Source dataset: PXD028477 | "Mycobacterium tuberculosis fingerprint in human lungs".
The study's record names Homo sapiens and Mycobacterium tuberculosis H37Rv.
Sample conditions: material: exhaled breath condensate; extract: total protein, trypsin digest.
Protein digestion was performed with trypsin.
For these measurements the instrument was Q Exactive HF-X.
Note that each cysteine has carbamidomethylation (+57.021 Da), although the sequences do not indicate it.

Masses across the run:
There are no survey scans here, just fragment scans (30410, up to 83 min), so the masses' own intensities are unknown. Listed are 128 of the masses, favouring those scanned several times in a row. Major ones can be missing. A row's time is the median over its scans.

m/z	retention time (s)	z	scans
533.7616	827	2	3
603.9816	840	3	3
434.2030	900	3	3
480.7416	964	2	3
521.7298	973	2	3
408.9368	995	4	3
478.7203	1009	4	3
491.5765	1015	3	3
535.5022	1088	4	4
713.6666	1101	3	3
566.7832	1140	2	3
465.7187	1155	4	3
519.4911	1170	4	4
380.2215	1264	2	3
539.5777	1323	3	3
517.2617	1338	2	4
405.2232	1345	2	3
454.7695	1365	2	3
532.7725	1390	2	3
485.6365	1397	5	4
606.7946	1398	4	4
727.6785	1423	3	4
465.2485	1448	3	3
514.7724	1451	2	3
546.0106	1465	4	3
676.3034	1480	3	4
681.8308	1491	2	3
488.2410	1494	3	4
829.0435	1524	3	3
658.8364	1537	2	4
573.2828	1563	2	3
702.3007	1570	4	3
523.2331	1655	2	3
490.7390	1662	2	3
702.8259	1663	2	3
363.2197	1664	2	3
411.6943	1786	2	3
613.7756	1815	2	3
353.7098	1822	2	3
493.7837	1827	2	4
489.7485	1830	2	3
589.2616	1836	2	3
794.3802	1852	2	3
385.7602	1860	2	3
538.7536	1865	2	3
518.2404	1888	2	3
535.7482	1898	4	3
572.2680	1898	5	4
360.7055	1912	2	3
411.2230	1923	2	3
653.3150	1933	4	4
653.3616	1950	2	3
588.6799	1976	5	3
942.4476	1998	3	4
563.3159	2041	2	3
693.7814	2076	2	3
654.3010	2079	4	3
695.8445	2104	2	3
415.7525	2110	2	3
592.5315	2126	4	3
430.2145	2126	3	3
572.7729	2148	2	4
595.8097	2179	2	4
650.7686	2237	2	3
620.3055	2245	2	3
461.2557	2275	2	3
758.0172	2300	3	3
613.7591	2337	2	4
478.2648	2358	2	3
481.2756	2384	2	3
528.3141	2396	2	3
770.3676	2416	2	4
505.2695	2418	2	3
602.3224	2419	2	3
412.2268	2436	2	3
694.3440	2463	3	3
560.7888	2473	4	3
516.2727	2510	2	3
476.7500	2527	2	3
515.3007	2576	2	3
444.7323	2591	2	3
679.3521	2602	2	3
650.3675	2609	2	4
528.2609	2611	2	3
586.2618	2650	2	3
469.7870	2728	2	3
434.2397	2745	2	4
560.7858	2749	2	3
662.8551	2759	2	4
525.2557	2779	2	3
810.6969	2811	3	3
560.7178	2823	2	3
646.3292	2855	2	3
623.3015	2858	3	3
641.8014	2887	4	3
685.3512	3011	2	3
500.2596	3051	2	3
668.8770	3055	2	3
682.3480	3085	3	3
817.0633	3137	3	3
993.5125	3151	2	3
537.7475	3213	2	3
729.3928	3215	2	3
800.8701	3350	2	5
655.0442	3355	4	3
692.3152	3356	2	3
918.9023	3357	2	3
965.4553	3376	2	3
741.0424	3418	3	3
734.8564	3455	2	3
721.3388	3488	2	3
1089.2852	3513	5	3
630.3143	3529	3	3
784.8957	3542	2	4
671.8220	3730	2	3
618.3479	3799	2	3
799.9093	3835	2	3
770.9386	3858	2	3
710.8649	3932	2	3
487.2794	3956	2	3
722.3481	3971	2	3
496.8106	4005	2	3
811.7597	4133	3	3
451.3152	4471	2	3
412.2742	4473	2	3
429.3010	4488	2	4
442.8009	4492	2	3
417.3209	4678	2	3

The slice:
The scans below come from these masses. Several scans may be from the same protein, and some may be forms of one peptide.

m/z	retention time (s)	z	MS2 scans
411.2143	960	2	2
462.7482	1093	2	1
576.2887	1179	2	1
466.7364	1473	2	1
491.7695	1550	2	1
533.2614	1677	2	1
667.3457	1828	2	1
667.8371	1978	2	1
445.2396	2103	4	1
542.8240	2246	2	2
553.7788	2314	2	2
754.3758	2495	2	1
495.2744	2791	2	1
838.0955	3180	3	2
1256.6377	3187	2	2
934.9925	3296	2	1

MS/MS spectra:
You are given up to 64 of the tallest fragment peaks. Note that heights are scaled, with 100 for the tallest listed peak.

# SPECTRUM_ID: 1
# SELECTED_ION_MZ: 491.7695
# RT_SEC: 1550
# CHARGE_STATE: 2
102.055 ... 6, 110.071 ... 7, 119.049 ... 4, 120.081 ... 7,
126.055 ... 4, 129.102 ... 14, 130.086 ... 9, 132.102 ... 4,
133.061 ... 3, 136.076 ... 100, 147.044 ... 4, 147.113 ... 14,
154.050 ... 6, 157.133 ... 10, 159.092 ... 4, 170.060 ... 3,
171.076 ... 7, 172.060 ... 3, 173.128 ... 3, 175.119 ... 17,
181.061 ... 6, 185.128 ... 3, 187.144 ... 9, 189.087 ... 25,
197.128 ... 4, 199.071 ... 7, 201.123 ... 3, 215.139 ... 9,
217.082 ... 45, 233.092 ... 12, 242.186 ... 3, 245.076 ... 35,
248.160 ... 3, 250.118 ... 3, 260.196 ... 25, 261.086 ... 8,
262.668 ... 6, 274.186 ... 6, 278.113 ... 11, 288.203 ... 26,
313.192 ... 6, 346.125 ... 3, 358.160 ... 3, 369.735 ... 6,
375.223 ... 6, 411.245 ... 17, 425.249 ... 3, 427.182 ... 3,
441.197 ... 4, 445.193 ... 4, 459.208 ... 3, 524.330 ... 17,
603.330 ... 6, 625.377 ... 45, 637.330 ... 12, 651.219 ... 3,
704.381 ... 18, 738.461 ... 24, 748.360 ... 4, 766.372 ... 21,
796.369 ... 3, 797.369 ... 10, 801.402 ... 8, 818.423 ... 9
Rank 1: DELTLHVR
Match probability: 0.99
Identified fragments: 102.06 (immonium E), 110.07 (immonium H), 175.12 (y1), 217.08 (a2), 245.08 (b2), 262.67 (y4++), 274.19 (y2), 313.19 (y5++), 358.16 (b3), 369.74 (y6++), 411.25 (y3), 425.25 (y7-H2O++), 441.20 (b4-H2O), 459.21 (b4), 524.33 (y4), 625.38 (y5), 738.46 (y6)

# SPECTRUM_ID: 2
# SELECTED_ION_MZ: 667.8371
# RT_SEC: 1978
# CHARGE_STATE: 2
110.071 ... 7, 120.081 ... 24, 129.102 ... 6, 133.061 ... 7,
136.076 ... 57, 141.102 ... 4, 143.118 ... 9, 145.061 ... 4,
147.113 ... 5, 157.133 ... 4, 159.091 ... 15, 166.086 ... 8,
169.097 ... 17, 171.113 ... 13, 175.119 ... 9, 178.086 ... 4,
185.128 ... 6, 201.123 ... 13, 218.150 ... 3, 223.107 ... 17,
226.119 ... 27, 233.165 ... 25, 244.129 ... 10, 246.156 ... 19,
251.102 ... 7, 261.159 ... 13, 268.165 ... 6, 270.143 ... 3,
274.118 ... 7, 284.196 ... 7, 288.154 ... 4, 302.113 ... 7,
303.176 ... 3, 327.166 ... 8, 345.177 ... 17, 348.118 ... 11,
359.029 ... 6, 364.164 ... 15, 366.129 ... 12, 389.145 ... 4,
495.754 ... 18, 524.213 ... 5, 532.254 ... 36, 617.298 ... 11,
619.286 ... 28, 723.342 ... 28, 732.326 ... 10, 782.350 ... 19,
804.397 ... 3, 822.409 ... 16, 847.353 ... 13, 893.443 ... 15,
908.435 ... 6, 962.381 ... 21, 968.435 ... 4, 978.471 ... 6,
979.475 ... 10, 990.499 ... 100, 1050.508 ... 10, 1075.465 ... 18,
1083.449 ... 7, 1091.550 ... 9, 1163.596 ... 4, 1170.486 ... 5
Rank 1: GSVTPAVSQFN[Deamidated]AR
Match probability: 0.90
Identified fragments: 120.08 (immonium F), 145.06 (b2), 175.12 (y1), 226.12 (b3-H2O), 244.13 (b3), 246.16 (y2), 268.17 (internal PAV), 270.14 (internal TPA), 288.15 (internal SVT), 327.17 (b4-H2O), 345.18 (b4), 495.75 (y9++), 619.29 (y5-NH3), 723.34 (y6), 804.40 (y7-H2O), 822.41 (y7), 893.44 (y8), 990.50 (y9), 1091.55 (y10)

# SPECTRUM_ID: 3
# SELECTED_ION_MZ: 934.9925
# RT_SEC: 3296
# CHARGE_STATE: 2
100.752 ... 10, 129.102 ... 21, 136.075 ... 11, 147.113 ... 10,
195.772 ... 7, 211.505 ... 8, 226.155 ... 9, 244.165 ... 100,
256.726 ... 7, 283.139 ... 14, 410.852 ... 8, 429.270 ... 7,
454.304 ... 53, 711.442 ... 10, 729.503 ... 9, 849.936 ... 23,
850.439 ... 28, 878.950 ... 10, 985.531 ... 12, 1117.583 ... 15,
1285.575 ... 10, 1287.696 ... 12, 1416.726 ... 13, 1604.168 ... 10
Rank 1: IGPGQEGLDQYGSIPLPK
Match probability: 0.90
Identified fragments: 129.10 (y1-H2O), 136.08 (immonium Y), 147.11 (y1), 226.16 (y2-H2O), 244.17 (y2), 283.14 (internal PGQ), 454.30 (y4), 711.44 (y7), 849.94 (y16++), 850.44 (y16++ 13C), 985.53 (y9-NH3), 1117.58 (y10), 1285.58 (b13-NH3), 1287.70 (y12), 1416.73 (y13)

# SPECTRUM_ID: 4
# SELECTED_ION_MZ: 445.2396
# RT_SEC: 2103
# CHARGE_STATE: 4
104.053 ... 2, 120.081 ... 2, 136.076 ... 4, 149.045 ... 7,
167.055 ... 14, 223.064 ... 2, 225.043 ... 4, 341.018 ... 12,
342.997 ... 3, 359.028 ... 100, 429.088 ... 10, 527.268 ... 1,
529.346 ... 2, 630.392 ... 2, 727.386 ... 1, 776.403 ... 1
Rank 1: ELHAVYPLQSITHNR
Match probability: 0.60
Other contenders: anything else, 0.40
Identified fragments: 136.08 (immonium Y), 527.27 (y4), 727.39 (y6)

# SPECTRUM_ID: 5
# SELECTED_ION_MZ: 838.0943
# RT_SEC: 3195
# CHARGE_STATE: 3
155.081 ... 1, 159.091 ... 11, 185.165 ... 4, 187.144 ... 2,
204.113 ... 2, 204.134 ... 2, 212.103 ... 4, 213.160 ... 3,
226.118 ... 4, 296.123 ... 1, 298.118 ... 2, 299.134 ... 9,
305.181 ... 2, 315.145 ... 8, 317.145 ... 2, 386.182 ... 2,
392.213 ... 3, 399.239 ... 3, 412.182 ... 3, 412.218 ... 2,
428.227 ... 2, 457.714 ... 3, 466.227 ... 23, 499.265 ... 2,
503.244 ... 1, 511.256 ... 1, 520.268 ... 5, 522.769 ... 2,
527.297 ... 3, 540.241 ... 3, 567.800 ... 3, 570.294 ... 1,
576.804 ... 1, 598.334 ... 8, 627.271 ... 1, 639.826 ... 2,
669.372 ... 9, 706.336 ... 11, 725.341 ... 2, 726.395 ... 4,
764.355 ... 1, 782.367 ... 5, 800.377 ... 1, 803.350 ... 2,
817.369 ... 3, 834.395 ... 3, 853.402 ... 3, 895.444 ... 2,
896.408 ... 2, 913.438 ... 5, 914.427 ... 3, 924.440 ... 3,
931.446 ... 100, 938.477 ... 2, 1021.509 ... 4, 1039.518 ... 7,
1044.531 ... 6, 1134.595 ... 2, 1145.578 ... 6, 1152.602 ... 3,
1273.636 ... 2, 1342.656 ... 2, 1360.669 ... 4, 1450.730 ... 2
Rank 1: VLWQAAGPDTISGATIPQGEQSTGK
Match probability: 0.99
Identified fragments: 155.08 (internal GP), 159.09 (immonium W), 185.17 (a2), 204.13 (y2), 213.16 (b2), 226.12 (internal PQ), 299.13 (internal QST-H2O), 305.18 (y3), 315.15 (internal WQ), 317.15 (internal QST), 386.18 (internal WQA), 392.21 (y4), 399.24 (b3), 412.18 (internal PQGE), 428.23 (internal LWQ), 457.71 (y9-NH3++), 466.23 (y9++), 499.27 (internal LWQA), 503.24 (y5-NH3), 520.27 (y5), 522.77 (y10++), 527.30 (b4), 540.24 (internal PQGEQ), 598.33 (b5), 627.27 (internal PQGEQS), 669.37 (b6), 706.34 (y7), 726.40 (b7), 817.37 (y8-NH3), 834.40 (y8), 913.44 (y9-H2O), 914.43 (y9-NH3), 931.45 (y9), 938.48 (b9), 1021.51 (b10-H2O), 1039.52 (b10), 1044.53 (y10), 1134.60 (b11-H2O), 1145.58 (y11), 1152.60 (b11), 1273.64 (y13), 1342.66 (y14-H2O), 1360.67 (y14), 1450.73 (b15-H2O)

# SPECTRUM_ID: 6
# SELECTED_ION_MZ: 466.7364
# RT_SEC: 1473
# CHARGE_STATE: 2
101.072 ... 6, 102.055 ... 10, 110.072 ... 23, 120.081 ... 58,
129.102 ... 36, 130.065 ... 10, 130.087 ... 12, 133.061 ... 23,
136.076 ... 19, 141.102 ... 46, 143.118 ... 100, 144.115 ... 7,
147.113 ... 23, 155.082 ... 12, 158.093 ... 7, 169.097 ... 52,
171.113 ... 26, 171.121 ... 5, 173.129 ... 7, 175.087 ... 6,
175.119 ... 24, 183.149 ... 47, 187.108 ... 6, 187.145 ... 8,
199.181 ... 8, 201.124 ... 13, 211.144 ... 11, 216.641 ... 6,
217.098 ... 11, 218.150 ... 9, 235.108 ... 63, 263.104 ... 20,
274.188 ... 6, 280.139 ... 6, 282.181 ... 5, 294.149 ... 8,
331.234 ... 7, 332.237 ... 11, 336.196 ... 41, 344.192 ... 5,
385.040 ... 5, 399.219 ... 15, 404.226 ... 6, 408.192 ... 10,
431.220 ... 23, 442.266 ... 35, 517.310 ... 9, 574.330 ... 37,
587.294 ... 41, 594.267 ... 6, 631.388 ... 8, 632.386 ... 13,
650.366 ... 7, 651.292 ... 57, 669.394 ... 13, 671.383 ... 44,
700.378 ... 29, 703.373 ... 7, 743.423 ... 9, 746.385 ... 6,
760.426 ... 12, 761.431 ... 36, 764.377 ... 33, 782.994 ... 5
Rank 1: APIGWNM[Oxidation]K
Match probability: 0.99
Identified fragments: 129.10 (y1-H2O), 130.09 (y1-NH3), 141.10 (a2), 147.11 (y1), 169.10 (b2), 282.18 (b3), 294.15 (y2), 344.19 (y3-CH4SO), 399.22 (y7-CH4SO++), 408.19 (y3), 431.22 (y7++), 587.29 (y5-CH4SO), 594.27 (y4), 651.29 (y5), 700.38 (y6-CH4SO), 764.38 (y6)

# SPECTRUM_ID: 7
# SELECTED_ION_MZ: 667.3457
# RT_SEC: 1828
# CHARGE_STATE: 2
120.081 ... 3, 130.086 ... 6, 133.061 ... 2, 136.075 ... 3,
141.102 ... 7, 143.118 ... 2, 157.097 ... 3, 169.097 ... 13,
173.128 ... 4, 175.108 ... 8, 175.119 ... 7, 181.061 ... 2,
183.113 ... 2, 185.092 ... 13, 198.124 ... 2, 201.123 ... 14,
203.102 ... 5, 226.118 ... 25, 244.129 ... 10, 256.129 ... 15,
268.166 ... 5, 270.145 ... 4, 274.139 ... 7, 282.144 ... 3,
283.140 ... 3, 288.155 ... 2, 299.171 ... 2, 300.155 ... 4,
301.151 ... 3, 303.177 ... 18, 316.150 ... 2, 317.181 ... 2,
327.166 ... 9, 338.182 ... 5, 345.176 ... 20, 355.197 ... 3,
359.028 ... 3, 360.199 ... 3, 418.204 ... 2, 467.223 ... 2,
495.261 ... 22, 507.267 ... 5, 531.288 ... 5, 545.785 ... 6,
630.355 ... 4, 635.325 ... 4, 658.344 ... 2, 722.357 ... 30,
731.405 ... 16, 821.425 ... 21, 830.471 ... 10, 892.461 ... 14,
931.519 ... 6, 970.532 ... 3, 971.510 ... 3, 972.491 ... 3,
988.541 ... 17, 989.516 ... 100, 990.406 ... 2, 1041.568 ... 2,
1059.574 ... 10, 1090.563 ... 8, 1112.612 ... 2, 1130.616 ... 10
Against scan 2, the neutral mass is about 0.98 Da lighter. Shared peaks include that scan's b3, b4 and y1. Moved by the same mass, divided by the ion's charge: that scan's y6 to 722.36, y7 to 821.43, y8 to 892.46, y9 to 989.52, y9++ to 495.26.
Rank 1: GSVTPAVSQFNAR
Match probability: 0.99
Identified fragments: 120.08 (immonium F), 141.10 (internal PA-CO), 169.10 (internal PA), 173.13 (internal VT-CO), 175.12 (y1), 183.11 (internal VT-H2O), 201.12 (internal VT), 226.12 (b3-H2O), 244.13 (b3), 268.17 (internal PAV), 270.15 (internal TPA), 288.16 (internal SVT), 317.18 (a4), 327.17 (b4-H2O), 345.18 (b4), 355.20 (internal PAVS), 360.20 (y3), 495.26 (y9++), 507.27 (y4), 545.79 (y10++), 635.33 (y5), 658.34 (parent-H2O++), 722.36 (y6), 821.43 (y7), 892.46 (y8), 971.51 (y9-H2O), 972.49 (y9-NH3), 989.52 (y9), 1090.56 (y10)
Another precursor seems to contribute: TTAAGTVTVLDQR, 2+, precursor 666.86. Ions: 203.10 (b2), 274.14 (b3), 303.18 (y2), 418.20 (y3), 531.29 (y4), 630.36 (y5), 731.41 (y6), 830.47 (y7), 931.52 (y8), 988.54 (y9), 1059.57 (y10), 1130.62 (y11)

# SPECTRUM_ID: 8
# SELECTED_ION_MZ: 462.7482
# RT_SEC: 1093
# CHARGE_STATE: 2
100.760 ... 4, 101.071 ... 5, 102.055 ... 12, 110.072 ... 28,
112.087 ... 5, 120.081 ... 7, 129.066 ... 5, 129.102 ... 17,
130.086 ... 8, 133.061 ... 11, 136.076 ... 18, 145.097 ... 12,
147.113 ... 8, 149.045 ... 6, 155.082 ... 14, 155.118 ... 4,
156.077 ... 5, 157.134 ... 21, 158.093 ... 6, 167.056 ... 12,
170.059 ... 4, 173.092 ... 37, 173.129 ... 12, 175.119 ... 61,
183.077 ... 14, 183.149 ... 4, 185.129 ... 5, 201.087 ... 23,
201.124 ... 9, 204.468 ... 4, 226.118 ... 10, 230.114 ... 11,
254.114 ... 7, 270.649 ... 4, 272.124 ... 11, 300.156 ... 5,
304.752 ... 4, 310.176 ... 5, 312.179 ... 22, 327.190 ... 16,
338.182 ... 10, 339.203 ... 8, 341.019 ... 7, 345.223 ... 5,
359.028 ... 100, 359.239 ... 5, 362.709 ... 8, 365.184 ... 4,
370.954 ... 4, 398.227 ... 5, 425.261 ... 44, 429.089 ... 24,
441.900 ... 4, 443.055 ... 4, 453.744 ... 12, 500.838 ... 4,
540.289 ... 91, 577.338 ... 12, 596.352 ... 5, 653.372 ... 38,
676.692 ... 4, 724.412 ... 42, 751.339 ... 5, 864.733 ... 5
Rank 1: EAAIDLHR
Match probability: 0.99
Identified fragments: 102.06 (a1), 110.07 (immonium H), 112.09 (immonium R-NH3), 157.13 (internal AI-CO), 158.09 (y1-NH3), 173.09 (a2), 175.12 (y1), 183.08 (b2-H2O), 185.13 (internal AI), 201.09 (b2), 254.11 (b3-H2O), 270.65 (y4++), 272.12 (b3), 300.16 (internal AID), 312.18 (y2), 327.19 (y5++), 362.71 (y6++), 398.23 (y7++), 425.26 (y3), 453.74 (parent-H2O++), 540.29 (y4), 653.37 (y5), 724.41 (y6)

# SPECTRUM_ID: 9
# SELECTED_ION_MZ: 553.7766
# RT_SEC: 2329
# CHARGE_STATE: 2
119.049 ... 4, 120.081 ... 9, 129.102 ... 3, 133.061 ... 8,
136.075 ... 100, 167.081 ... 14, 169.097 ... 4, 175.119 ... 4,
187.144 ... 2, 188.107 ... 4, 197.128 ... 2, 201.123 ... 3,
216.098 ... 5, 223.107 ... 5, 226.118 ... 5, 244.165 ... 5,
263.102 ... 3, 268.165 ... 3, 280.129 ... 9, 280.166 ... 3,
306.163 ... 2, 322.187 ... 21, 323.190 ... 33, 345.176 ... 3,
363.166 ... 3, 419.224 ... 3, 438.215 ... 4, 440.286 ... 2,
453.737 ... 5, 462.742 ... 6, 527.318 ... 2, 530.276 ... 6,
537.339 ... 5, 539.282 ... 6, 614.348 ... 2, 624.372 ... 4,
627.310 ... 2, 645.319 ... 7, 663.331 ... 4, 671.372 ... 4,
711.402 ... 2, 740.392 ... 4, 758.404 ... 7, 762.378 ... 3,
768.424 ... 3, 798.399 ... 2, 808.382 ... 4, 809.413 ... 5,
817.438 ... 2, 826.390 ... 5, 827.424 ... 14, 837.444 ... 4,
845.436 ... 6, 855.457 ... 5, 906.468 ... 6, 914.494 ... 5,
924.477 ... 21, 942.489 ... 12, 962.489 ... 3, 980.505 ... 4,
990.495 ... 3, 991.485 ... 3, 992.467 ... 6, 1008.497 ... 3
Compared with scan 7, this peptide measures about 227.14 Da lighter. Shared peaks include scan 7's b4. Moved by the same mass: that scan's y3 to 133.06 (y1 here), y4 to 280.13 (y2 here), y9 to 762.38 (y7 here).
Rank 1: GSVTPAVSQFN
Match probability: 0.65
Other contenders: anything else, 0.35
Identified fragments: 120.08 (immonium F), 133.06 (y1), 226.12 (b3-H2O), 263.10 (y2-NH3), 280.13 (y2), 345.18 (b4), 762.38 (y7), 809.41 (b9-H2O), 827.42 (b9), 962.49 (y9)

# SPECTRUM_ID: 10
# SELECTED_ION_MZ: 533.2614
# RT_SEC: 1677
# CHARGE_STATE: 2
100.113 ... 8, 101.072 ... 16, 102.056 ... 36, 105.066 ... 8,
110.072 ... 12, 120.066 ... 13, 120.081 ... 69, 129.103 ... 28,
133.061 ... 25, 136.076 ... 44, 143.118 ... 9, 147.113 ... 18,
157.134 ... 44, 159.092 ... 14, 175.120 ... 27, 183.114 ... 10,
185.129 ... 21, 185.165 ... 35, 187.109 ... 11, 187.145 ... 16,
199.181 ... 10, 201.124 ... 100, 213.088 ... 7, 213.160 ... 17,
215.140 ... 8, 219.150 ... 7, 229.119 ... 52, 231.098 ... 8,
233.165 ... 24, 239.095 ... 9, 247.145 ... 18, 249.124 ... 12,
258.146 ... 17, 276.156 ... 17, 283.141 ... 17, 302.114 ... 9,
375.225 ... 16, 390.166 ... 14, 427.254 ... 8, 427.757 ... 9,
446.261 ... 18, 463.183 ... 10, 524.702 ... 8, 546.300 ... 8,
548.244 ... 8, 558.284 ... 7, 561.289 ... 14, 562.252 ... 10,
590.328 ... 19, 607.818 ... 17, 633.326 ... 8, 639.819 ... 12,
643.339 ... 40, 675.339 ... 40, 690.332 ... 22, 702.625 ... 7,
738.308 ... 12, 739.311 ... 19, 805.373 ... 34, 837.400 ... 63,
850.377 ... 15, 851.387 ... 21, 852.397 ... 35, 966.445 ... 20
Rank 1: VEFEDAVEK
Match probability: 0.99
Identified fragments: 102.06 (immonium E), 120.08 (immonium F), 129.10 (y1-H2O), 147.11 (y1), 201.12 (a2), 229.12 (b2), 258.15 (y2-H2O), 276.16 (y2), 375.23 (y3), 446.26 (y4), 463.18 (internal FEDA), 561.29 (y5), 690.33 (y6), 837.40 (y7), 966.45 (y8)

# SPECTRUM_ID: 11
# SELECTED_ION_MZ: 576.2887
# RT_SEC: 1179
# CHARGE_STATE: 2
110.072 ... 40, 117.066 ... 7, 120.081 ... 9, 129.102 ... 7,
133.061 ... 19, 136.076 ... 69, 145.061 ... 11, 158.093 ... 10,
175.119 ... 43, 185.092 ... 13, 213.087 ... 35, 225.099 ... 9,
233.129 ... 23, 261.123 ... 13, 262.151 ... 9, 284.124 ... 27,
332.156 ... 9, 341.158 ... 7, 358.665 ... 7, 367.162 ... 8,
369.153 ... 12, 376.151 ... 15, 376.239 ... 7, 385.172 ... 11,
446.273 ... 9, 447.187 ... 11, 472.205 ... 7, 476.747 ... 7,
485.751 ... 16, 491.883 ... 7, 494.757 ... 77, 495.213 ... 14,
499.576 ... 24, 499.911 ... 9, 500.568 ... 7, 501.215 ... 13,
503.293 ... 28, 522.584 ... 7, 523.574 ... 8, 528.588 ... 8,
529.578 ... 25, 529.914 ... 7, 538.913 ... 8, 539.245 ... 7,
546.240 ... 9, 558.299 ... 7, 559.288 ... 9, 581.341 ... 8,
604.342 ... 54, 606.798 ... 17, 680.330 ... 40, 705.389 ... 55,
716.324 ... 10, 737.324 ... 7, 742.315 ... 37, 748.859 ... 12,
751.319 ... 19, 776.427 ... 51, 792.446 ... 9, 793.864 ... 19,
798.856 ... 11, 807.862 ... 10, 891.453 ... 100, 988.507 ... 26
Rank 1: YPDATTGTAVR
Match probability: 0.99
Identified fragments: 136.08 (immonium Y), 158.09 (y1-NH3), 175.12 (y1), 185.09 (internal PD-CO), 213.09 (internal PD), 233.13 (a2), 261.12 (b2), 284.12 (internal PDA), 376.15 (b3), 385.17 (internal PDAT), 446.27 (y4), 447.19 (b4), 485.75 (y10-H2O++), 494.76 (y10++), 503.29 (y5), 604.34 (y6), 705.39 (y7), 776.43 (y8), 891.45 (y9), 988.51 (y10)

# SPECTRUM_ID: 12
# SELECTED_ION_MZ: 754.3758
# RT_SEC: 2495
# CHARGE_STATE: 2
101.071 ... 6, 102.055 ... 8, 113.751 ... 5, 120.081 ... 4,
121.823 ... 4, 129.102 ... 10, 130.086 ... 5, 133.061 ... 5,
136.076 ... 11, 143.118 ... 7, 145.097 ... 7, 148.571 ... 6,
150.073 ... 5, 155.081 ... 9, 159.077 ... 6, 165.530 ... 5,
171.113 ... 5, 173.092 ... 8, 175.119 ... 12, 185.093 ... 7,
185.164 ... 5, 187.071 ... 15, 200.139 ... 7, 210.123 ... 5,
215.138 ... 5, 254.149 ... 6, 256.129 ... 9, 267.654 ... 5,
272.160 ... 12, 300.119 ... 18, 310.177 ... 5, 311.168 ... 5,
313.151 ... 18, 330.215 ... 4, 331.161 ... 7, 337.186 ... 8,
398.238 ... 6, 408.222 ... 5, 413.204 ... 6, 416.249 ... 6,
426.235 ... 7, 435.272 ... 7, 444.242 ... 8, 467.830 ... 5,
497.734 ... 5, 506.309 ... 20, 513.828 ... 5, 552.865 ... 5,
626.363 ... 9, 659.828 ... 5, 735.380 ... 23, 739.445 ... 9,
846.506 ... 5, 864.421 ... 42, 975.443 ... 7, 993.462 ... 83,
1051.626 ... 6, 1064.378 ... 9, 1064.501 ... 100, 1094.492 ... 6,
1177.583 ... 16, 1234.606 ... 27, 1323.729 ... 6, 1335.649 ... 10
Rank 1: ATTGLAEENDAFLR
Match probability: 0.99
Identified fragments: 102.06 (immonium E), 120.08 (immonium F), 143.12 (internal GL-CO), 145.10 (a2), 155.08 (b2-H2O), 159.08 (internal TG), 171.11 (internal GL), 173.09 (b2), 175.12 (y1), 187.07 (internal DA), 254.15 (internal TGL-H2O), 256.13 (b3-H2O), 272.16 (internal TGL), 313.15 (b4-H2O), 331.16 (b4), 416.25 (a5), 426.24 (b5-H2O), 435.27 (y3), 444.24 (b5), 506.31 (y4), 735.38 (y6), 864.42 (y7), 993.46 (y8), 1064.50 (y9), 1177.58 (y10), 1234.61 (y11), 1335.65 (y12)

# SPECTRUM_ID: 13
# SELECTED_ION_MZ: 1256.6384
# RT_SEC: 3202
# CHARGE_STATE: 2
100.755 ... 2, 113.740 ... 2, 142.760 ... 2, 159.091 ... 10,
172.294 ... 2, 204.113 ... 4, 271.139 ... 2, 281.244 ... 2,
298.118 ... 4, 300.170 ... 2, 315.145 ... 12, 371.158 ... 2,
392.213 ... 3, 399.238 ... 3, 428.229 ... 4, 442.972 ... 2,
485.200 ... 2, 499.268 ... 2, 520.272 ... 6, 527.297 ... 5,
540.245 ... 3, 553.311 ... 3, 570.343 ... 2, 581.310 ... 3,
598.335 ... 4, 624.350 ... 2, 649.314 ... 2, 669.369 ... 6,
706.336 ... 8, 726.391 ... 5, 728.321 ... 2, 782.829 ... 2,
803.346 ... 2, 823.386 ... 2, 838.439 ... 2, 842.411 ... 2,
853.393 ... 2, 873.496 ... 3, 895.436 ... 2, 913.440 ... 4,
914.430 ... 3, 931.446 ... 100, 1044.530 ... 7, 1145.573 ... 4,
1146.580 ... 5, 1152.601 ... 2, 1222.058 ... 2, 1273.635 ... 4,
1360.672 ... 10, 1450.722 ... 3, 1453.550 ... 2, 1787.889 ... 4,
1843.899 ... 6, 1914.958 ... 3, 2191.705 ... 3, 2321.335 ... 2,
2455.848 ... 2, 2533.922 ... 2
Same neutral mass as scan 5, at another charge and at about the same time. The peaks in common include scan 5's y4, y5, y7, y9, y10, y11, y13 and y14.
Rank 1: VLWQAAGPDTISGATIPQGEQSTGK
Match probability: 0.99
Identified fragments: 159.09 (immonium W), 271.14 (internal QAA), 300.17 (internal LW), 315.15 (internal WQ), 371.16 (internal GPDT), 392.21 (y4), 399.24 (b3), 428.23 (internal LWQ), 499.27 (internal LWQA), 520.27 (y5), 527.30 (b4), 570.34 (a5), 581.31 (b5-NH3), 598.34 (b5), 649.31 (y6), 669.37 (b6), 706.34 (y7), 726.39 (b7), 913.44 (y9-H2O), 931.45 (y9), 1044.53 (y10), 1145.57 (y11), 1146.58 (y11 13C), 1152.60 (b11), 1273.64 (y13), 1360.67 (y14), 1450.72 (b15-H2O), 1843.90 (y19)

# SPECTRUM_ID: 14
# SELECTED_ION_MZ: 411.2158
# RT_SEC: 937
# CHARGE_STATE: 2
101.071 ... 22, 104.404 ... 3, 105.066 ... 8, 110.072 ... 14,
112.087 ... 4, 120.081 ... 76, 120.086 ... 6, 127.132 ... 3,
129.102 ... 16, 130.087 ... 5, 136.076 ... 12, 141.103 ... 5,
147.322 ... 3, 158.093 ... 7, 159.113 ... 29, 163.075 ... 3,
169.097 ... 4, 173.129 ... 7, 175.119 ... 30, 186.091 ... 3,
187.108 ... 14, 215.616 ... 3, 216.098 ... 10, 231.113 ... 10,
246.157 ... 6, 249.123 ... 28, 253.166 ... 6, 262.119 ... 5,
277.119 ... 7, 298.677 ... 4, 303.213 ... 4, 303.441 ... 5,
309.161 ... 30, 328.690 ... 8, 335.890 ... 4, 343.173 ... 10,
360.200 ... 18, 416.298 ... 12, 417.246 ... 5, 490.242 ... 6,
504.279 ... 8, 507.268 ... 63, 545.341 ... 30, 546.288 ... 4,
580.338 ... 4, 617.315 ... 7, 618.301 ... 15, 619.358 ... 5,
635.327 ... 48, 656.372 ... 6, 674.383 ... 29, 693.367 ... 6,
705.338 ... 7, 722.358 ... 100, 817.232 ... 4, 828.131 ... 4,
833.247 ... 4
Compared with scan 7, this peptide measures about 512.26 Da lighter. Shared peaks include scan 7's y1, y3, y4, y5 and y6.
Rank 1: VSQFNAR
Match probability: 0.99
Identified fragments: 101.07 (immonium Q), 112.09 (immonium R-NH3), 120.08 (immonium F), 158.09 (y1-NH3), 159.11 (a2), 169.10 (b2-H2O), 175.12 (y1), 187.11 (b2), 216.10 (internal SQ), 246.16 (y2), 262.12 (internal FN), 343.17 (y3-NH3), 360.20 (y3), 490.24 (y4-NH3), 507.27 (y4), 618.30 (y5-NH3), 635.33 (y5), 705.34 (y6-NH3), 722.36 (y6)

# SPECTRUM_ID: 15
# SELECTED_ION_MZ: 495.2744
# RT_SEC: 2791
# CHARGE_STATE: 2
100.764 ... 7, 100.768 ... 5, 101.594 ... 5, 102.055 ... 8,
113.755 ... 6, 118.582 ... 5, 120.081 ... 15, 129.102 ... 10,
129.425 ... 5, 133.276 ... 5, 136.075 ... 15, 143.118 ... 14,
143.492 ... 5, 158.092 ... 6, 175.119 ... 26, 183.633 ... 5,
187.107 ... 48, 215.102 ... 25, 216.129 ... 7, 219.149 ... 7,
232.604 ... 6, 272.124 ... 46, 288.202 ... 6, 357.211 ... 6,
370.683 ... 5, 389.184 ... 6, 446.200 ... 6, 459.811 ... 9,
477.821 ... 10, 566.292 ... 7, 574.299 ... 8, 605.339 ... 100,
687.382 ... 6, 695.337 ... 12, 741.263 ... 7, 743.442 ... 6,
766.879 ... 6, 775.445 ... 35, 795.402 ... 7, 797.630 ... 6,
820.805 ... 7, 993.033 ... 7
Rank 1: DVGIPGYLR
Match probability: 0.75
Other contenders: anything else, 0.25
Identified fragments: 136.08 (immonium Y), 158.09 (y1-NH3), 175.12 (y1), 187.11 (a2), 215.10 (b2), 272.12 (b3), 288.20 (y2), 605.34 (y5), 775.45 (y7)
Another precursor seems to contribute: KPYNALVEYLDR, 3+, precursor 494.26. Ions: 566.29 (y4), 574.30 (b5), 687.38 (b6), 695.34 (y5)

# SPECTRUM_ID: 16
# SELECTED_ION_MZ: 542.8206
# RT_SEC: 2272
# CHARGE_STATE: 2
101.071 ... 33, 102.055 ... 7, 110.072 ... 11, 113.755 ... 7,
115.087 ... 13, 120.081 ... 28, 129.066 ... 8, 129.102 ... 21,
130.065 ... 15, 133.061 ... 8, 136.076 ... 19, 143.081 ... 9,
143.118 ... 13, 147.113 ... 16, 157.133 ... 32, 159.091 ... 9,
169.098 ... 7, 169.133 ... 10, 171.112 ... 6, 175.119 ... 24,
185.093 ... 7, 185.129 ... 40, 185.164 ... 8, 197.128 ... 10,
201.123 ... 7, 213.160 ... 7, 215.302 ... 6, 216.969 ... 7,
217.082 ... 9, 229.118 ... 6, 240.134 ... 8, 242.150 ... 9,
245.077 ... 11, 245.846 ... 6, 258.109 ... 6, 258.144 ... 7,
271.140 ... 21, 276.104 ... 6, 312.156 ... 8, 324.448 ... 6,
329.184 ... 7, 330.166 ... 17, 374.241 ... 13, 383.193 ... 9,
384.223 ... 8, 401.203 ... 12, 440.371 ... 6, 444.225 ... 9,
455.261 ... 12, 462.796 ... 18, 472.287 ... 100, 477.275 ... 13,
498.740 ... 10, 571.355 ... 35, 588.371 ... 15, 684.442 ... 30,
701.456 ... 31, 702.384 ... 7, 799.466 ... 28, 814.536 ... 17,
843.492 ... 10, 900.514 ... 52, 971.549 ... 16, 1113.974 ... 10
Rank 1: IATDLVPVTR
Match probability: 0.99
Identified fragments: 157.13 (a2), 169.13 (internal VP-CO), 175.12 (y1), 185.13 (b2), 185.16 (internal LV-CO), 197.13 (internal VP), 201.12 (internal VT), 213.16 (internal LV), 217.08 (internal TD), 229.12 (internal DL), 312.16 (internal TDL-H2O), 330.17 (internal TDL), 383.19 (b4-H2O), 401.20 (b4), 455.26 (y4-NH3), 472.29 (y4), 477.28 (y9-H2O++), 571.36 (y5), 684.44 (y6), 799.47 (y7), 900.51 (y8), 971.55 (y9)

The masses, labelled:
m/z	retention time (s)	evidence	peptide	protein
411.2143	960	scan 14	VSQFNAR	mpt63
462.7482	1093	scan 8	EAAIDLHR	hisC
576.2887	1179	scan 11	YPDATTGTAVR	pstS2
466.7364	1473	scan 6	APIGWNM[Oxidation]K	inhA
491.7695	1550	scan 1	DELTLHVR	nuoC
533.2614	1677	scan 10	VEFEDAVEK	nuoC
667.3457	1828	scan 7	GSVTPAVSQFNAR	mpt63
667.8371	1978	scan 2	GSVTPAVSQFN[Deamidated]AR	mpt63
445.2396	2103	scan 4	ELHAVYPLQSITHNR (uncertain)	nuoC, if the peptide is right
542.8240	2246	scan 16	IATDLVPVTR	hisC
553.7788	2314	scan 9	GSVTPAVSQFN (uncertain)	mpt63, if the peptide is right
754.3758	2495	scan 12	ATTGLAEENDAFLR	hisC
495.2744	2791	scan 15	DVGIPGYLR (uncertain)	hisC, if the peptide is right
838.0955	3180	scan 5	VLWQAAGPDTISGATIPQGEQSTGK	mpt63
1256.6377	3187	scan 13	VLWQAAGPDTISGATIPQGEQSTGK	mpt63
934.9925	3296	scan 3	IGPGQEGLDQYGSIPLPK	pstS2

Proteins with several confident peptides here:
- Scans 1 and 10: 2 peptides of NADH-quinone oxidoreductase subunit C (nuoC, P9WJH3). These scans cover residues 76-84 and 90-97 of its 236 residues. Scan 4 may belong here too.
- Scans 2, 5, 7, 13 and 14: 3 peptides of Immunogenic protein MPT63 (mpt63, P9WIP1). These scans cover residues 87-99 and 108-132 of its 159 residues. Scan 9 may belong here too.
- Scans 3 and 11: 2 peptides of Phosphate-binding protein PstS 2 (pstS2, P9WGT9). These scans cover residues 322-332 and 339-356 of its 370 residues.
- Scans 8, 12 and 16: 3 peptides of Histidinol-phosphate aminotransferase (hisC, P9WML7). These scans cover residues 59-66, 347-360 and 365-374 of its 380 residues. Scan 15 may belong here too.